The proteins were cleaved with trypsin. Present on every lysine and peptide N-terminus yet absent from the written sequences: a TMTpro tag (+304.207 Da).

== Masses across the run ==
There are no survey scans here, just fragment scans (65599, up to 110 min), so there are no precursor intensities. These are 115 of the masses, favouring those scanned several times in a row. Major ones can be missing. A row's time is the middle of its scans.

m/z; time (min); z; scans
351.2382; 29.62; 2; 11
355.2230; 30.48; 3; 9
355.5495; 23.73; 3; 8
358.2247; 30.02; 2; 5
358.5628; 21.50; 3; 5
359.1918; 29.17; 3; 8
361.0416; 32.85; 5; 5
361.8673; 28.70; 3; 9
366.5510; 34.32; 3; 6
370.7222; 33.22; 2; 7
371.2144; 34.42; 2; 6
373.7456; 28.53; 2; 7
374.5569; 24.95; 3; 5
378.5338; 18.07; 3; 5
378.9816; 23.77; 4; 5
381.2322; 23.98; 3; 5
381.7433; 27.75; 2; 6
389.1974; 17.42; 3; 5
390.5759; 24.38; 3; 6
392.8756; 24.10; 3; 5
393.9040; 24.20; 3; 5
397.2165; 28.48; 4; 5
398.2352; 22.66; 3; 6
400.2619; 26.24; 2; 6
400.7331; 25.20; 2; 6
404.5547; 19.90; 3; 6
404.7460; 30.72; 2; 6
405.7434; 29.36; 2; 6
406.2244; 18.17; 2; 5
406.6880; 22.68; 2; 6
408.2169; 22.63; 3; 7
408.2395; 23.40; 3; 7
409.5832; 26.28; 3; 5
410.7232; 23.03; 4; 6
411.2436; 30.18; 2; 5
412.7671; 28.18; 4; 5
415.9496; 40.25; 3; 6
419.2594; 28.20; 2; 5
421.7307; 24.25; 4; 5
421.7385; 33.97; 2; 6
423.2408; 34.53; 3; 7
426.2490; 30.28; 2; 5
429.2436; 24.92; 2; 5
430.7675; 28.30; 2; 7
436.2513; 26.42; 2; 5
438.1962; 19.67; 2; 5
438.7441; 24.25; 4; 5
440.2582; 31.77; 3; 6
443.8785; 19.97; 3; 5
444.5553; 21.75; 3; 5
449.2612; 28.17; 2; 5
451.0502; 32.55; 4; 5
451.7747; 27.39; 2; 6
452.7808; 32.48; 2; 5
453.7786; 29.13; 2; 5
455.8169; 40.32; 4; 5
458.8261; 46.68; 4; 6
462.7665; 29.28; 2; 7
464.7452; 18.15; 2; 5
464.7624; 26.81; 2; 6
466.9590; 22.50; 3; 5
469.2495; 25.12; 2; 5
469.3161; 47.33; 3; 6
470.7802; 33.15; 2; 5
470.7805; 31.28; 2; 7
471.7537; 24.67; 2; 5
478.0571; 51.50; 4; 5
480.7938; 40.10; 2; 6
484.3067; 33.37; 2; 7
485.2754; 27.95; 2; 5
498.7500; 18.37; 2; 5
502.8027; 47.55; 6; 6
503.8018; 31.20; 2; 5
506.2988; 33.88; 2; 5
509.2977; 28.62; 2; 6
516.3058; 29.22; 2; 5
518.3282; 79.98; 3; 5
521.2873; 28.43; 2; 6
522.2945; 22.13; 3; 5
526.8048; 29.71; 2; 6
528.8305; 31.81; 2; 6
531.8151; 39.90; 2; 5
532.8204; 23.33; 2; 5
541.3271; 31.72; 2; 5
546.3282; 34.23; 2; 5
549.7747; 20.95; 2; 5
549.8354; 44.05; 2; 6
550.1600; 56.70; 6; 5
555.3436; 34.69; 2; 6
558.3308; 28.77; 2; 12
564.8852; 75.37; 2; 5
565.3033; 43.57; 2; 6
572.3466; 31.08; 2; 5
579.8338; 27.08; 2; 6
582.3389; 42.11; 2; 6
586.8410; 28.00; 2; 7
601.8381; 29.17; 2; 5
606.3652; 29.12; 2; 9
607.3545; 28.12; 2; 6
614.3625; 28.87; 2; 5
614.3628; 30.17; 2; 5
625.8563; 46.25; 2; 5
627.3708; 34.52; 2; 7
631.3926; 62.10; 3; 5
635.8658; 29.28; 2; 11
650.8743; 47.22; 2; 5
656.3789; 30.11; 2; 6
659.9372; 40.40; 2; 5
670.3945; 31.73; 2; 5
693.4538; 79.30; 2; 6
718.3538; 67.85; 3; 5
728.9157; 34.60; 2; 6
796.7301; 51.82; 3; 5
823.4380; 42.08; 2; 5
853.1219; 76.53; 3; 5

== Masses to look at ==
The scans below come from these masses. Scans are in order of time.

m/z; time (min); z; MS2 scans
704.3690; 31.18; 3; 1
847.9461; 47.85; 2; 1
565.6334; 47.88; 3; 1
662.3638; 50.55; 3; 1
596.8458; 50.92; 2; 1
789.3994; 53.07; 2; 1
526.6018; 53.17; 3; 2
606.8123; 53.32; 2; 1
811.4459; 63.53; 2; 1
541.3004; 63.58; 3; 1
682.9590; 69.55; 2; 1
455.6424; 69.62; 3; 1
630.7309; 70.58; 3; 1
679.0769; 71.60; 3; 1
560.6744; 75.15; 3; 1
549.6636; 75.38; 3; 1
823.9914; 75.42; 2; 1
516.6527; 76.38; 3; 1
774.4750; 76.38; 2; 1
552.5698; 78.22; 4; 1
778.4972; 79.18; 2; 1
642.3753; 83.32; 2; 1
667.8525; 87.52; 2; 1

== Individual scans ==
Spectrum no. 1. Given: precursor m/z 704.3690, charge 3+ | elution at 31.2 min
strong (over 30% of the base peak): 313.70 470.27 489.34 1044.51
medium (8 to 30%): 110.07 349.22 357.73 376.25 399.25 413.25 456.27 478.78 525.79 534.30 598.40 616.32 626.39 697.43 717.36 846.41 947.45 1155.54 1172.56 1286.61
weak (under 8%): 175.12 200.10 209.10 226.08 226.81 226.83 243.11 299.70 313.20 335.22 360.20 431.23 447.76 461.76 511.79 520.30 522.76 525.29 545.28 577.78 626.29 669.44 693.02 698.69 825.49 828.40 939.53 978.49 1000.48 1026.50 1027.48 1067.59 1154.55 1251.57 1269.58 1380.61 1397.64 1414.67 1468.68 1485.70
Rank 1: ALHAQNQPTETANAGQR
Confidence: very strong, 99%
Labelled peaks: [(1044.51, "y10"), (313.70, "b3 2+"), (489.34, "b2"), (470.27, "b6 2+"), (413.25, "b5 2+"), (626.39, "b3"), (534.30, "b7 2+"), (349.22, "b4 2+"), (717.36, "y7"), (947.45, "y9"), (376.25, "b1"), (846.41, "y8"), (110.07, "imm H"), (697.43, "b4"), (1286.61, "y12"), (616.32, "y6"), (525.79, "b7-NH3 2+"), (598.40, "a3"), (1155.54, "y11-NH3"), (1172.56, "y11"), (545.28, "y5"), (1026.50, "y10-H2O"), (1269.58, "y12-NH3"), (698.69, "precursor-NH3 3+"), (360.20, "y3"), (522.76, "y10 2+"), (461.76, "b6-NH3 2+"), (1027.48, "y10-NH3"), (577.78, "y11-H2O 2+"), (431.23, "y4"), (825.49, "b5"), (175.12, "y1"), (1397.64, "y13-NH3"), (1067.59, "b7"), (243.11, "internal QN"), (939.53, "b6"), (1485.70, "y14"), (200.10, "internal AQ"), (828.40, "y8-H2O"), (525.29, "b7-H2O 2+"), (1414.67, "y13"), (209.10, "internal HA"), (669.44, "a4"), (1154.55, "y11-H2O"), (1468.68, "y14-NH3")]

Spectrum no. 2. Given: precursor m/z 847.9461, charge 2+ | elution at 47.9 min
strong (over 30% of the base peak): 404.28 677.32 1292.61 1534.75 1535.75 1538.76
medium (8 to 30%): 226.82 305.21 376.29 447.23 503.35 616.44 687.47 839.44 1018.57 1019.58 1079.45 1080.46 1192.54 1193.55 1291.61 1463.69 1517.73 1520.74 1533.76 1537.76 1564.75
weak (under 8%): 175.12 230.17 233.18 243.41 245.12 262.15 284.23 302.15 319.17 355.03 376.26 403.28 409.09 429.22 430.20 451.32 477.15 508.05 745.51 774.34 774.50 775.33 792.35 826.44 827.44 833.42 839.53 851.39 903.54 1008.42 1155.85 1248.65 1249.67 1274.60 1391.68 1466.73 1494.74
Rank 1: VVIASEDTEQGSR
Confidence: very strong, 99%
Labelled peaks: [(404.28, "b1"), (677.32, "y6"), (503.35, "b2"), (376.29, "a1"), (616.44, "b3"), (447.23, "y4"), (1291.61, "y12"), (1079.45, "y10"), (305.21, "cleaved tag"), (687.47, "b4"), (1192.54, "y11"), (1018.57, "b7"), (792.35, "y7"), (175.12, "y1"), (1008.42, "y9"), (319.17, "y3"), (430.20, "y4-NH3"), (903.54, "b6"), (302.15, "y3-NH3"), (429.22, "y4-H2O"), (774.50, "b5"), (1248.65, "b9"), (774.34, "y7-H2O"), (262.15, "y2"), (245.12, "y2-NH3")]

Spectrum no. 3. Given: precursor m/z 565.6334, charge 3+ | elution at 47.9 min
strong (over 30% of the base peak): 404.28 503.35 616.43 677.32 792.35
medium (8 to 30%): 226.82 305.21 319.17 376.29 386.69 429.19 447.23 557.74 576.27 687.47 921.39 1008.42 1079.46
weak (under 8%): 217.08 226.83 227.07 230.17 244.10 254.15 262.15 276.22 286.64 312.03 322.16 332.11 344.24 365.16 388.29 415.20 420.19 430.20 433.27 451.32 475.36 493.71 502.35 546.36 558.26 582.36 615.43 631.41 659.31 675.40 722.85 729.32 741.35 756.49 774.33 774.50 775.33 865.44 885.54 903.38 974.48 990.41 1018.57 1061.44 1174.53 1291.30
Same neutral mass as scan 2, at another charge and at about the same time. Shared peaks include that scan's b7, y2, y3, y4, y6, y7, y9 and y10.
Rank 1: VVIASEDTEQGSR
Confidence: very strong, 99%
Labelled peaks: [(503.35, "b2"), (616.43, "b3"), (404.28, "b1"), (792.35, "y7"), (677.32, "y6"), (687.47, "b4"), (447.23, "y4"), (1008.42, "y9"), (576.27, "y5"), (319.17, "y3"), (921.39, "y8"), (1079.46, "y10"), (305.21, "cleaved tag"), (376.29, "a1"), (217.08, "internal SE"), (756.49, "b5-H2O"), (903.38, "y8-H2O"), (430.20, "y4-NH3"), (774.33, "y7-H2O"), (1061.44, "y10-H2O"), (990.41, "y9-H2O"), (558.26, "y5-H2O"), (475.36, "a2"), (774.50, "b5"), (332.11, "internal SED"), (659.31, "y6-H2O"), (262.15, "y2"), (775.33, "y7-NH3"), (1018.57, "b7"), (885.54, "b6-H2O"), (1174.53, "y11-H2O")]

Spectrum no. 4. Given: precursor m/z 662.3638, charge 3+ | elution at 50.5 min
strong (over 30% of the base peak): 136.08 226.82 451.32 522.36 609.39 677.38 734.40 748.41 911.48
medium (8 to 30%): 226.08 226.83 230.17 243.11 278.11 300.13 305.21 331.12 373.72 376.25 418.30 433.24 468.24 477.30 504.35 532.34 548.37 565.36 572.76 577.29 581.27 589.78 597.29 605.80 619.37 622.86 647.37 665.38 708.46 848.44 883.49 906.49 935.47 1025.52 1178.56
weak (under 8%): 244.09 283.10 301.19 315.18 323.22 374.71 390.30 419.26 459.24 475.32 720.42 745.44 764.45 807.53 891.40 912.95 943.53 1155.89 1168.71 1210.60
Rank 1: NISDNSQDVVSAK
Confidence: very strong, 99%
Labelled peaks: [(609.39, "y3"), (451.32, "y1"), (522.36, "y2"), (734.40, "b4"), (708.46, "y4"), (532.34, "b2"), (848.44, "b5"), (619.37, "b3"), (1178.56, "b8"), (935.47, "b6"), (331.12, "internal SQD"), (305.21, "cleaved tag"), (504.35, "a2"), (419.26, "b1"), (807.53, "y5")]

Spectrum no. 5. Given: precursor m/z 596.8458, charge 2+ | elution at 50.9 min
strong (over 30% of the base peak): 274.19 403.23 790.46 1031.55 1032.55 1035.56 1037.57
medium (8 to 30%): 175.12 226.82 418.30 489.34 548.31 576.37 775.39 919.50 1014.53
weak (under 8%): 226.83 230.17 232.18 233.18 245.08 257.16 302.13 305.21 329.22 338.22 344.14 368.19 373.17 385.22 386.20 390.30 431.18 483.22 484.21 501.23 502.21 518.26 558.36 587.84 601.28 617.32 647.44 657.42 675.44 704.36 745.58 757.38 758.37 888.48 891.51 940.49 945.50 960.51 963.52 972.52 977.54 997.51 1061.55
Rank 1: IASVDEVR
Confidence: very strong, 99%
Labelled peaks: [(274.19, "y2"), (403.23, "y3"), (790.46, "b5"), (919.50, "b6"), (418.30, "b1"), (175.12, "y1"), (775.39, "y7"), (576.37, "b3"), (489.34, "b2"), (390.30, "a1"), (305.21, "cleaved tag"), (675.44, "b4"), (257.16, "y2-NH3"), (704.36, "y6"), (891.51, "a6"), (587.84, "precursor-H2O 2+"), (245.08, "internal DE"), (385.22, "y3-H2O"), (501.23, "y4-NH3"), (558.36, "b3-H2O"), (518.26, "y4"), (344.14, "internal VDE"), (657.42, "b4-H2O"), (617.32, "y5"), (431.18, "internal SVDE"), (386.20, "y3-NH3"), (373.17, "internal ASVD"), (758.37, "y7-NH3"), (302.13, "internal SVD"), (647.44, "a4"), (757.38, "y7-H2O")]

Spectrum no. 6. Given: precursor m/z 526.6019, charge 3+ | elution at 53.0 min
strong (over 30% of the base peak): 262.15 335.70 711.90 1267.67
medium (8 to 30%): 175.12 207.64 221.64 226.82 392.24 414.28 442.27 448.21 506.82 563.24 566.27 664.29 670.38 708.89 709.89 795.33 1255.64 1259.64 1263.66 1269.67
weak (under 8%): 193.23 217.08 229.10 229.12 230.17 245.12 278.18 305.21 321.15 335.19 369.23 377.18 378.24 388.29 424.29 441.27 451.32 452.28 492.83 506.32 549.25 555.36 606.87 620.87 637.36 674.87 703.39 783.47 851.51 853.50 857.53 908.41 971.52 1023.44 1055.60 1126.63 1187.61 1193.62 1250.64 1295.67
Rank 1: HLDLMTDADSR
Confidence: very strong, 99%
Labelled peaks: [(335.70, "b3 2+"), (262.15, "y2"), (442.27, "b1"), (664.29, "y6"), (670.38, "b3"), (448.21, "y4"), (795.33, "y7"), (392.24, "b4 2+"), (221.64, "b1 2+"), (175.12, "y1"), (563.24, "y5"), (414.28, "a1"), (1023.44, "y9"), (908.41, "y8"), (305.21, "cleaved tag"), (783.47, "b4"), (278.18, "b2 2+"), (377.18, "y3"), (555.36, "b2"), (229.12, "internal LD"), (245.12, "y2-NH3"), (217.08, "internal TD")]

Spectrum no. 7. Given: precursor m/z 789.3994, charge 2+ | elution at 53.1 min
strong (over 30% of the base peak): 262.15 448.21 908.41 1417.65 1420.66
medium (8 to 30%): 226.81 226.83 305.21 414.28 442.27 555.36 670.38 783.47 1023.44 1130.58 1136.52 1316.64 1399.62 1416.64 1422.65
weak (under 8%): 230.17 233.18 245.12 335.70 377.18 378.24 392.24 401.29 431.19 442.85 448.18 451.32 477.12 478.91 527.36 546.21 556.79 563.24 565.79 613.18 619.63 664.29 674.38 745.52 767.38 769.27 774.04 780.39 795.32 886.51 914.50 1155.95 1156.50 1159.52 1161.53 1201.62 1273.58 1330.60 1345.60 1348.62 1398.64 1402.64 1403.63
The same neutral mass as scan 6, at another charge and at about the same time. Shared peaks include that scan's y2, y3, y4, y5, y6, y7, y8 and y9.
Rank 1: HLDLMTDADSR
Confidence: very strong, 99%
Labelled peaks: [(262.15, "y2"), (908.41, "y8"), (448.21, "y4"), (670.38, "b3"), (442.27, "b1"), (1316.64, "b9"), (1136.52, "y10"), (414.28, "a1"), (1023.44, "y9"), (783.47, "b4"), (305.21, "cleaved tag"), (555.36, "b2"), (1130.58, "b7"), (914.50, "b5"), (245.12, "y2-NH3"), (565.79, "b7 2+"), (795.32, "y7"), (780.39, "precursor-H2O 2+"), (563.24, "y5"), (527.36, "a2"), (546.21, "y5-NH3"), (886.51, "a5"), (664.29, "y6"), (556.79, "b7-H2O 2+"), (377.18, "y3"), (1201.62, "b8"), (431.19, "y4-NH3")]

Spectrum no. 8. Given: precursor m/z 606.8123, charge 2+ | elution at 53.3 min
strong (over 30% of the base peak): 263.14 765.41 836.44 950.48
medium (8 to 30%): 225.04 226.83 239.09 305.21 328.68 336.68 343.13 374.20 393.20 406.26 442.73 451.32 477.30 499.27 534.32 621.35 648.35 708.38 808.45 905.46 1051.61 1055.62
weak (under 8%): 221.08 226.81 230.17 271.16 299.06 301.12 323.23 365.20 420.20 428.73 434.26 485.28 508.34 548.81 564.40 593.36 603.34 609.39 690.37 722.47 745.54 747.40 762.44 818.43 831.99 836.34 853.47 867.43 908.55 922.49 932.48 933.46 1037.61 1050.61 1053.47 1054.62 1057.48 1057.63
Rank 1: TAGSSGANPF
Confidence: very strong, 99%
Labelled peaks: [(263.14, "y2"), (836.44, "b7"), (950.48, "b8"), (765.41, "b6"), (808.45, "a7"), (406.26, "b1"), (534.32, "b3"), (477.30, "b2"), (621.35, "b4"), (708.38, "b5"), (305.21, "cleaved tag"), (922.49, "a8"), (747.40, "b6-H2O"), (933.46, "b8-NH3"), (932.48, "b8-H2O"), (603.34, "b4-H2O"), (690.37, "b5-H2O"), (818.43, "b7-H2O"), (593.36, "a4")]

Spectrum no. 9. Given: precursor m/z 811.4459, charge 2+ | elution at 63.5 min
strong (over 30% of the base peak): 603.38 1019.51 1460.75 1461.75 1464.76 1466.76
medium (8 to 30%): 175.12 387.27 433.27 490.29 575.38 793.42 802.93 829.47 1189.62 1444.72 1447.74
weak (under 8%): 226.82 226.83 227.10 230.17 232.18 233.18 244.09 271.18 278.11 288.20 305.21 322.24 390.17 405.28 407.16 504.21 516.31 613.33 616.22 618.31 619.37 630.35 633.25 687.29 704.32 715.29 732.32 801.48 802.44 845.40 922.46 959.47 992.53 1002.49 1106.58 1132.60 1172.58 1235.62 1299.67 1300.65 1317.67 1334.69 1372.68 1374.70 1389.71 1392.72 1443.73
Rank 1: QGLPEYNEVLR
Confidence: very strong, 99%
Labelled peaks: [(1019.51, "y8"), (603.38, "b3"), (1189.62, "y10"), (793.42, "y6"), (433.27, "b1"), (490.29, "b2"), (575.38, "a3"), (829.47, "b5"), (175.12, "y1"), (387.27, "y3"), (802.93, "precursor-NH3 2+"), (633.25, "internal PEYNE"), (1235.62, "b8"), (405.28, "a1"), (305.21, "cleaved tag"), (1132.60, "y9"), (992.53, "b6"), (1002.49, "y8-NH3"), (732.32, "internal PEYNEV"), (504.21, "internal PEYN"), (1334.69, "b9"), (227.10, "internal PE"), (1106.58, "b7"), (630.35, "y5"), (613.33, "y5-NH3"), (407.16, "internal EYN"), (271.18, "y2-NH3"), (922.46, "y7"), (802.44, "precursor-H2O 2+"), (390.17, "internal PEY"), (516.31, "y4"), (288.20, "y2"), (801.48, "a5"), (244.09, "internal NE"), (278.11, "internal YN"), (1172.58, "y10-NH3")]

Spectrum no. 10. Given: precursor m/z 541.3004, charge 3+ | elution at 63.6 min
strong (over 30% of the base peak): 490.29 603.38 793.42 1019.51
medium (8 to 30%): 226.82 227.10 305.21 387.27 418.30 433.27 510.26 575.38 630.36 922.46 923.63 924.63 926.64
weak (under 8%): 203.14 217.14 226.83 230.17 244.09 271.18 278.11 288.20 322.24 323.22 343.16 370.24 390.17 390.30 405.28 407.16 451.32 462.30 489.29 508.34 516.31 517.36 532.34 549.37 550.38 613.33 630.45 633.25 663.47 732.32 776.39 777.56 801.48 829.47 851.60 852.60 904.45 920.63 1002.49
Same neutral mass as scan 9, at another charge and at about the same time. The peaks in common include scan 9's b5, y2, y3, y4, y5, y6, y7 and y8.
Rank 1: QGLPEYNEVLR
Confidence: very strong, 99%
Labelled peaks: [(490.29, "b2"), (1019.51, "y8"), (793.42, "y6"), (603.38, "b3"), (922.46, "y7"), (433.27, "b1"), (575.38, "a3"), (630.36, "y5"), (227.10, "internal PE"), (305.21, "cleaved tag"), (510.26, "y8 2+"), (387.27, "y3"), (516.31, "y4"), (904.45, "y7-H2O"), (829.47, "b5"), (462.30, "a2"), (288.20, "y2"), (407.16, "internal EYN"), (271.18, "y2-NH3"), (390.17, "internal PEY"), (1002.49, "y8-NH3"), (405.28, "a1"), (244.09, "internal NE"), (776.39, "y6-NH3"), (343.16, "internal NEV"), (633.25, "internal PEYNE"), (278.11, "internal YN"), (613.33, "y5-NH3"), (732.32, "internal PEYNEV"), (370.24, "y3-NH3"), (801.48, "a5")]

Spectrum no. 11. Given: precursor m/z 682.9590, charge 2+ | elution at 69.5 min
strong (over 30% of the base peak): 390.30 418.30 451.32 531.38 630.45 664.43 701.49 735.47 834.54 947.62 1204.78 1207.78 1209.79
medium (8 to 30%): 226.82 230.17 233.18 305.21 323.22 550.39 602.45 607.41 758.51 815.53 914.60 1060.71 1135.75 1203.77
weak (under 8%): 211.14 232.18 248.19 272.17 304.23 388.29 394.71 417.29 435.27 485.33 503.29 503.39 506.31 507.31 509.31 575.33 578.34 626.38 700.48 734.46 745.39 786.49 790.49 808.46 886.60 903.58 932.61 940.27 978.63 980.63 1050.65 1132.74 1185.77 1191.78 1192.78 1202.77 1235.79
Rank 1: LLVAGGVK
Confidence: very strong, 99%
Labelled peaks: [(418.30, "b1"), (735.47, "y5"), (531.38, "b2"), (630.45, "b3"), (664.43, "y4"), (451.32, "y1"), (834.54, "y6"), (701.49, "b4"), (947.62, "y7"), (390.30, "a1"), (305.21, "cleaved tag"), (914.60, "b7"), (607.41, "y3"), (815.53, "b6"), (758.51, "b5"), (602.45, "a3"), (550.39, "y2"), (886.60, "a7"), (503.39, "a2")]

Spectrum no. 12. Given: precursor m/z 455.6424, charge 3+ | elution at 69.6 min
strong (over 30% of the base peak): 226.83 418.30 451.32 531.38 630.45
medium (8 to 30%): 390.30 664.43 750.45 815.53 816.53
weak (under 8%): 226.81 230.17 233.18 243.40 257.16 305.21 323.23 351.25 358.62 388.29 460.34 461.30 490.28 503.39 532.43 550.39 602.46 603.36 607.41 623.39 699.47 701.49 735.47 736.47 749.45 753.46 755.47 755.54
The same neutral mass as scan 11, at another charge and at about the same time. The peaks in common include scan 11's b3, b4, b6, y1, y2, y3, y4 and y5.
Rank 1: LLVAGGVK
Confidence: very strong, 99%
Labelled peaks: [(451.32, "y1"), (531.38, "b2"), (630.45, "b3"), (418.30, "b1"), (664.43, "y4"), (815.53, "b6"), (816.53, "b6 isotope"), (390.30, "a1"), (550.39, "y2"), (305.21, "cleaved tag"), (701.49, "b4"), (607.41, "y3"), (503.39, "a2"), (602.46, "a3"), (735.47, "y5")]

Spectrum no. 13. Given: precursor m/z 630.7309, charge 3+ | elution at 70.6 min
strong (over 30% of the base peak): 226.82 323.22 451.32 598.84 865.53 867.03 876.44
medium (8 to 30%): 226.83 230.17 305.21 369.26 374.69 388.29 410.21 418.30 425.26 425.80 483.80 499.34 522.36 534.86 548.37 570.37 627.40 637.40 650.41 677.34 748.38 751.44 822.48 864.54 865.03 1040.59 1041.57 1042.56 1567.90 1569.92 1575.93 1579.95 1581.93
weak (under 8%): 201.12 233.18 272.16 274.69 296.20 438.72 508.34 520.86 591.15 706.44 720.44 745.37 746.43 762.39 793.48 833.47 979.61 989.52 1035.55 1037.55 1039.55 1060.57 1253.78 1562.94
Rank 1: KIFAANWK
Confidence: very strong, 99%
Labelled peaks: [(451.32, "y1"), (305.21, "cleaved tag"), (751.44, "y3"), (637.40, "y2"), (627.40, "b6 2+"), (822.48, "y4"), (499.34, "b3 2+"), (425.80, "b2 2+"), (534.86, "b4 2+"), (369.26, "b1 2+"), (570.37, "b5 2+"), (1040.59, "y6"), (1253.78, "b6"), (720.44, "b7 2+")]

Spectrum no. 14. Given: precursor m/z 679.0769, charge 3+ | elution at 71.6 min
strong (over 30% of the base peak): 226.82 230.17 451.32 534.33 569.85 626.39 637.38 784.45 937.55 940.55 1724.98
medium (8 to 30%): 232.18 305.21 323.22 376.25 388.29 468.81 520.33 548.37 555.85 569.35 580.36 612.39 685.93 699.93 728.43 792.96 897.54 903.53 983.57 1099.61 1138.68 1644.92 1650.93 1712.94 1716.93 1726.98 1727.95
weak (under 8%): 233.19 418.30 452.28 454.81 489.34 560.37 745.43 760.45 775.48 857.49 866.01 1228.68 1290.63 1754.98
Rank 1: AKGAMALFGEK
Confidence: very strong, 99%
Labelled peaks: [(569.85, "b6 2+"), (451.32, "y1"), (784.45, "y4"), (637.38, "y3"), (626.39, "b7 2+"), (534.33, "b5 2+"), (305.21, "cleaved tag"), (468.81, "b4 2+"), (376.25, "b1"), (897.54, "y5"), (699.93, "b8 2+"), (580.36, "y2"), (728.43, "b9 2+"), (1099.61, "y7"), (1138.68, "b6"), (792.96, "b10 2+")]

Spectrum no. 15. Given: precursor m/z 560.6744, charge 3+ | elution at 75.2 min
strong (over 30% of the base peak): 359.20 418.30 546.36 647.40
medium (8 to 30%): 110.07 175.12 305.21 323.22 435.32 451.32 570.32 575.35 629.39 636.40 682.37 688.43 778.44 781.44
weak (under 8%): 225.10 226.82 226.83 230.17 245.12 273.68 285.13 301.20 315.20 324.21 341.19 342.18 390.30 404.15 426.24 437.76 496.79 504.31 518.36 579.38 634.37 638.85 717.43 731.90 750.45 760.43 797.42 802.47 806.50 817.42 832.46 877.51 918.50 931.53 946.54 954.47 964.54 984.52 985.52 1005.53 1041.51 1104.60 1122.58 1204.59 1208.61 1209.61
Rank 1: AQALWGLGQK
Confidence: strong, 90%
Labelled peaks: [(575.35, "b3"), (688.43, "b4"), (451.32, "y1"), (636.40, "y3"), (305.21, "cleaved tag"), (504.31, "b2"), (931.53, "b6"), (579.38, "y2"), (806.50, "y5")]

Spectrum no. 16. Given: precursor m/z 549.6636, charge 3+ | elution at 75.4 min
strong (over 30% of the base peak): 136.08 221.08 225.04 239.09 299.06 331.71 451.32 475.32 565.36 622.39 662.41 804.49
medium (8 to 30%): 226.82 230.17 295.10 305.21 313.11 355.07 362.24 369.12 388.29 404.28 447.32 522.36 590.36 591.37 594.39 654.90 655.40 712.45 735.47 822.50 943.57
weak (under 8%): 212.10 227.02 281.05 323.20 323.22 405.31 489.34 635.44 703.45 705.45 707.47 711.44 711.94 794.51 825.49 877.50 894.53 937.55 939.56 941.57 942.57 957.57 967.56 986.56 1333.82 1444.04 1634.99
Rank 1: GLFISYPNK
Confidence: very strong, 99%
Labelled peaks: [(622.39, "b3"), (662.41, "y3"), (136.08, "imm Y"), (475.32, "b2"), (565.36, "y2"), (451.32, "y1"), (804.49, "b5-H2O"), (331.71, "y3 2+"), (735.47, "b4"), (822.50, "b5"), (305.21, "cleaved tag"), (362.24, "b1"), (594.39, "a3"), (447.32, "a2"), (323.20, "y3-NH3 2+"), (707.47, "a4"), (212.10, "internal PN"), (967.56, "b6-H2O"), (794.51, "a5")]

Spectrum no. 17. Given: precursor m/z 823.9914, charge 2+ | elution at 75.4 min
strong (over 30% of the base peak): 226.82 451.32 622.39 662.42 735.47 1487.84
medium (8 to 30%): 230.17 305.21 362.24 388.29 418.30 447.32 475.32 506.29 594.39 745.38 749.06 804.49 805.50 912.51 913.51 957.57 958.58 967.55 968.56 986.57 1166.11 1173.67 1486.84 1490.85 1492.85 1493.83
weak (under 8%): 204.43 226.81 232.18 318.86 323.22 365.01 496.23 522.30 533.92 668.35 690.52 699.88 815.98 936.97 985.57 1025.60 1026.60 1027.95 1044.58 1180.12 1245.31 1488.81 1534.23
Same neutral mass as scan 16, in a different charge state and at about the same time. Recurring here: scan 16's b1, b2, b3, b4, y1 and y3.
Rank 1: GLFISYPNK
Confidence: very strong, 99%
Labelled peaks: [(662.42, "y3"), (622.39, "b3"), (451.32, "y1"), (735.47, "b4"), (475.32, "b2"), (362.24, "b1"), (305.21, "cleaved tag"), (912.51, "y5"), (967.55, "b6-H2O"), (594.39, "a3"), (804.49, "b5-H2O"), (958.58, "a6 isotope"), (447.32, "a2"), (957.57, "a6"), (985.57, "b6"), (1026.60, "y6 isotope"), (1025.60, "y6")]

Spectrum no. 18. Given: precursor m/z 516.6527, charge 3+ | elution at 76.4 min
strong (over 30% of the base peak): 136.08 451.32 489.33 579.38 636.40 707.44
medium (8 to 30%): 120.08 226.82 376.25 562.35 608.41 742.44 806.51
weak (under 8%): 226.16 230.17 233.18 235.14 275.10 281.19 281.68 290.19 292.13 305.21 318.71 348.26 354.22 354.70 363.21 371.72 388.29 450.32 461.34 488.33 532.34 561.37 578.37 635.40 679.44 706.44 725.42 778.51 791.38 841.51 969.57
Rank 1: ALFAVYQK
Confidence: very strong, 99%
Labelled peaks: [(707.44, "b4"), (636.40, "b3"), (451.32, "y1"), (136.08, "imm Y"), (489.33, "b2"), (579.38, "y2"), (806.51, "b5"), (562.35, "y2-NH3"), (742.44, "y3"), (376.25, "b1"), (120.08, "imm F"), (608.41, "a3"), (305.21, "cleaved tag"), (679.44, "a4"), (281.68, "y2-NH3 2+"), (778.51, "a5"), (292.13, "internal YQ"), (561.37, "y2-H2O"), (348.26, "a1"), (461.34, "a2"), (363.21, "y3-NH3 2+"), (226.16, "y1 2+"), (290.19, "y2 2+"), (841.51, "y4"), (371.72, "y3 2+"), (725.42, "y3-NH3"), (969.57, "b6")]

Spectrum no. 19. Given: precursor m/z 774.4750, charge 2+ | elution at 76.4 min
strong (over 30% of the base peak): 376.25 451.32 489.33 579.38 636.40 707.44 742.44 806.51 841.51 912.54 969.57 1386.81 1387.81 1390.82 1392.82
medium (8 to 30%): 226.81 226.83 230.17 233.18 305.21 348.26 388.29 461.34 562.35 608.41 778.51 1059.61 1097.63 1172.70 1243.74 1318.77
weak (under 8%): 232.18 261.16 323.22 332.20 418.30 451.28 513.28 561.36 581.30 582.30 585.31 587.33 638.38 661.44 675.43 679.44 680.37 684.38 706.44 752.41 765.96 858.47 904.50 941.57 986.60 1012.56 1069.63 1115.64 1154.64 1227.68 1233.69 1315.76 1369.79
Same neutral mass as scan 18, in a different charge state and at about the same time. Shared peaks include scan 18's b3, b4, b5, b6, y1, y2, y3 and y4.
Rank 1: ALFAVYQK
Confidence: very strong, 99%
Labelled peaks: [(707.44, "b4"), (806.51, "b5"), (742.44, "y3"), (376.25, "b1"), (636.40, "b3"), (489.33, "b2"), (451.32, "y1"), (579.38, "y2"), (841.51, "y4"), (969.57, "b6"), (912.54, "y5"), (305.21, "cleaved tag"), (1059.61, "y6"), (1172.70, "y7"), (348.26, "a1"), (1097.63, "b7"), (608.41, "a3"), (778.51, "a5"), (562.35, "y2-NH3"), (461.34, "a2"), (679.44, "a4"), (941.57, "a6"), (332.20, "internal LFA"), (561.36, "y2-H2O"), (765.96, "precursor-NH3 2+"), (1069.63, "a7"), (261.16, "internal LF")]

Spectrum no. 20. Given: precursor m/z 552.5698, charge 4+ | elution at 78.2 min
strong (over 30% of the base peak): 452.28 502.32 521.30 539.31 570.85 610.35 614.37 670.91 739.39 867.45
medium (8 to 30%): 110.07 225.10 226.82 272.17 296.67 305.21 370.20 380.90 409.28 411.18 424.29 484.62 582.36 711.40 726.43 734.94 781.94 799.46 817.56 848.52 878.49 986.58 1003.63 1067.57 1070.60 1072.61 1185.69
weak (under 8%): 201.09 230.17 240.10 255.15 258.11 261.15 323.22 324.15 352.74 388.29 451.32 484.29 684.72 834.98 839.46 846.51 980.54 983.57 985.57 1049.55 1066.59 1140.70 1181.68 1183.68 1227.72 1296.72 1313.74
Rank 1: FSAEQLSHWLKPR
Confidence: very strong, 99%
Labelled peaks: [(610.35, "b3"), (614.37, "y7 2+"), (739.39, "b4"), (539.31, "b2"), (670.91, "y8 2+"), (502.32, "y5 2+"), (570.85, "y6 2+"), (452.28, "b1"), (867.45, "b5"), (521.30, "b2-H2O"), (726.43, "y9-NH3 2+"), (272.17, "y2"), (110.07, "imm H"), (734.94, "y9 2+"), (1003.63, "y5"), (380.90, "y6 3+"), (582.36, "a3"), (817.56, "y4"), (305.21, "cleaved tag"), (225.10, "internal SH"), (409.28, "y4 2+"), (799.46, "y10 2+"), (878.49, "y12 2+"), (711.40, "a4"), (424.29, "a1"), (1067.57, "b7"), (411.18, "internal SHW"), (240.10, "internal EQ-H2O"), (834.98, "y11 2+"), (980.54, "b6"), (1049.55, "b7-H2O"), (352.74, "y3 2+"), (255.15, "y2-NH3"), (258.11, "internal EQ"), (1227.72, "y7"), (201.09, "internal AE"), (839.46, "a5"), (1140.70, "y6"), (324.15, "internal HW")]

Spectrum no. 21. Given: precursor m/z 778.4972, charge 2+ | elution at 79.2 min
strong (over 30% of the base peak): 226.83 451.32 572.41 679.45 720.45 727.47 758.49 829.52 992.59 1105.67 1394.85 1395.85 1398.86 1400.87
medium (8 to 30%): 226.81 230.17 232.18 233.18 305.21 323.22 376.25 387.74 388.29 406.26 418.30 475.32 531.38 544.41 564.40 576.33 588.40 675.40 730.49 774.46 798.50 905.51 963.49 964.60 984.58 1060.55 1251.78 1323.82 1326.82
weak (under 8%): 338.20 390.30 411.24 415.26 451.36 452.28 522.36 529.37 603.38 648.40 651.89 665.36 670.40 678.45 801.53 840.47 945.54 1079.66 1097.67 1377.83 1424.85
Rank 1: no confident match

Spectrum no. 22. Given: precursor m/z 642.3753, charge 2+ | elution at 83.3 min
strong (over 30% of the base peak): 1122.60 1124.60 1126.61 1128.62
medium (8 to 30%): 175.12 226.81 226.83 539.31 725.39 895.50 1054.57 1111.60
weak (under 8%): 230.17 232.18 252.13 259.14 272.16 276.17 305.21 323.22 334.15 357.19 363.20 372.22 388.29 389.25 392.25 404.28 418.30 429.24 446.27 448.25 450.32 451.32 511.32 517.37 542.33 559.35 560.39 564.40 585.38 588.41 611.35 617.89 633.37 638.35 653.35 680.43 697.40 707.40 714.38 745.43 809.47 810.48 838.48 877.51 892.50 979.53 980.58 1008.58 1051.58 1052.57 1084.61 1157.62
Rank 1: SFWLGLTR
Confidence: very strong, 99%
Labelled peaks: [(895.50, "b5"), (725.39, "b3"), (175.12, "y1"), (539.31, "b2"), (838.48, "b4"), (259.14, "y2-NH3"), (392.25, "b1"), (446.27, "y4"), (892.50, "y7"), (305.21, "cleaved tag"), (1008.58, "b6"), (697.40, "a3"), (633.37, "precursor-H2O 2+"), (745.43, "y6"), (429.24, "y4-NH3"), (559.35, "y5"), (980.58, "a6"), (511.32, "a2"), (389.25, "y3"), (357.19, "internal WLG"), (276.17, "y2"), (372.22, "y3-NH3"), (542.33, "y5-NH3"), (810.48, "a4"), (272.16, "internal GLT")]

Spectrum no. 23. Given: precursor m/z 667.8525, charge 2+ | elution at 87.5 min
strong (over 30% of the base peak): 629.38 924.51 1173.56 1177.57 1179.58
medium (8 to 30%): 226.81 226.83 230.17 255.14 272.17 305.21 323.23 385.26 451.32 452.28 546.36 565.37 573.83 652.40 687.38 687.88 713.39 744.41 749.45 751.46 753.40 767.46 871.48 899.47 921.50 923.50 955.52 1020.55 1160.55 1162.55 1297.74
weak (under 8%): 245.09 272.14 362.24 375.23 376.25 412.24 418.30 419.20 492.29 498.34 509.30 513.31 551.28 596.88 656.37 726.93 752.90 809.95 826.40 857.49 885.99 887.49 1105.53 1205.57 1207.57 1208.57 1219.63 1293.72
Rank 1: GFFGWFNR
Confidence: strong, 90%
Labelled peaks: [(713.39, "b4"), (305.21, "cleaved tag"), (899.47, "b5"), (871.48, "a5"), (656.37, "b3"), (509.30, "b2"), (272.14, "y2-NH3"), (362.24, "b1"), (826.40, "y6"), (419.20, "y3-NH3")]
Apparently also in the isolation window: MDKYIDMLIPR, charge 3, m/z 668.38; its peaks: y2 272.17, y3 385.26, y4 498.34, b2 551.28, y5 629.38, y6 744.41, y7 857.49, y8 1020.55

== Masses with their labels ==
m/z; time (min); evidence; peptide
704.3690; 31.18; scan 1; ALHAQNQPTETANAGQR
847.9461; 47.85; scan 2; VVIASEDTEQGSR
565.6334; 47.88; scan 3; VVIASEDTEQGSR
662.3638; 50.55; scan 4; NISDNSQDVVSAK
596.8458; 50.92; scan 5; IASVDEVR
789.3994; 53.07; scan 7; HLDLMTDADSR
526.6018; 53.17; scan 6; HLDLMTDADSR
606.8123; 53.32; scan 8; TAGSSGANPF
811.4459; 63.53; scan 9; QGLPEYNEVLR
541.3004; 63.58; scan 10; QGLPEYNEVLR
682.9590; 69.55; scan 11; LLVAGGVK
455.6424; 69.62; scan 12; LLVAGGVK
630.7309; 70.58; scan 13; KIFAANWK
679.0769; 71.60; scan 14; AKGAMALFGEK
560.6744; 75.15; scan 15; AQALWGLGQK
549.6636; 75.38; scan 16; GLFISYPNK
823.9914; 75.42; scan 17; GLFISYPNK
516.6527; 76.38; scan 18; ALFAVYQK
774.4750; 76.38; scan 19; ALFAVYQK
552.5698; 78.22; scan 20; FSAEQLSHWLKPR
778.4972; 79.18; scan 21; unlabelled
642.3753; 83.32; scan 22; SFWLGLTR
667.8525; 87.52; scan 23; GFFGWFNR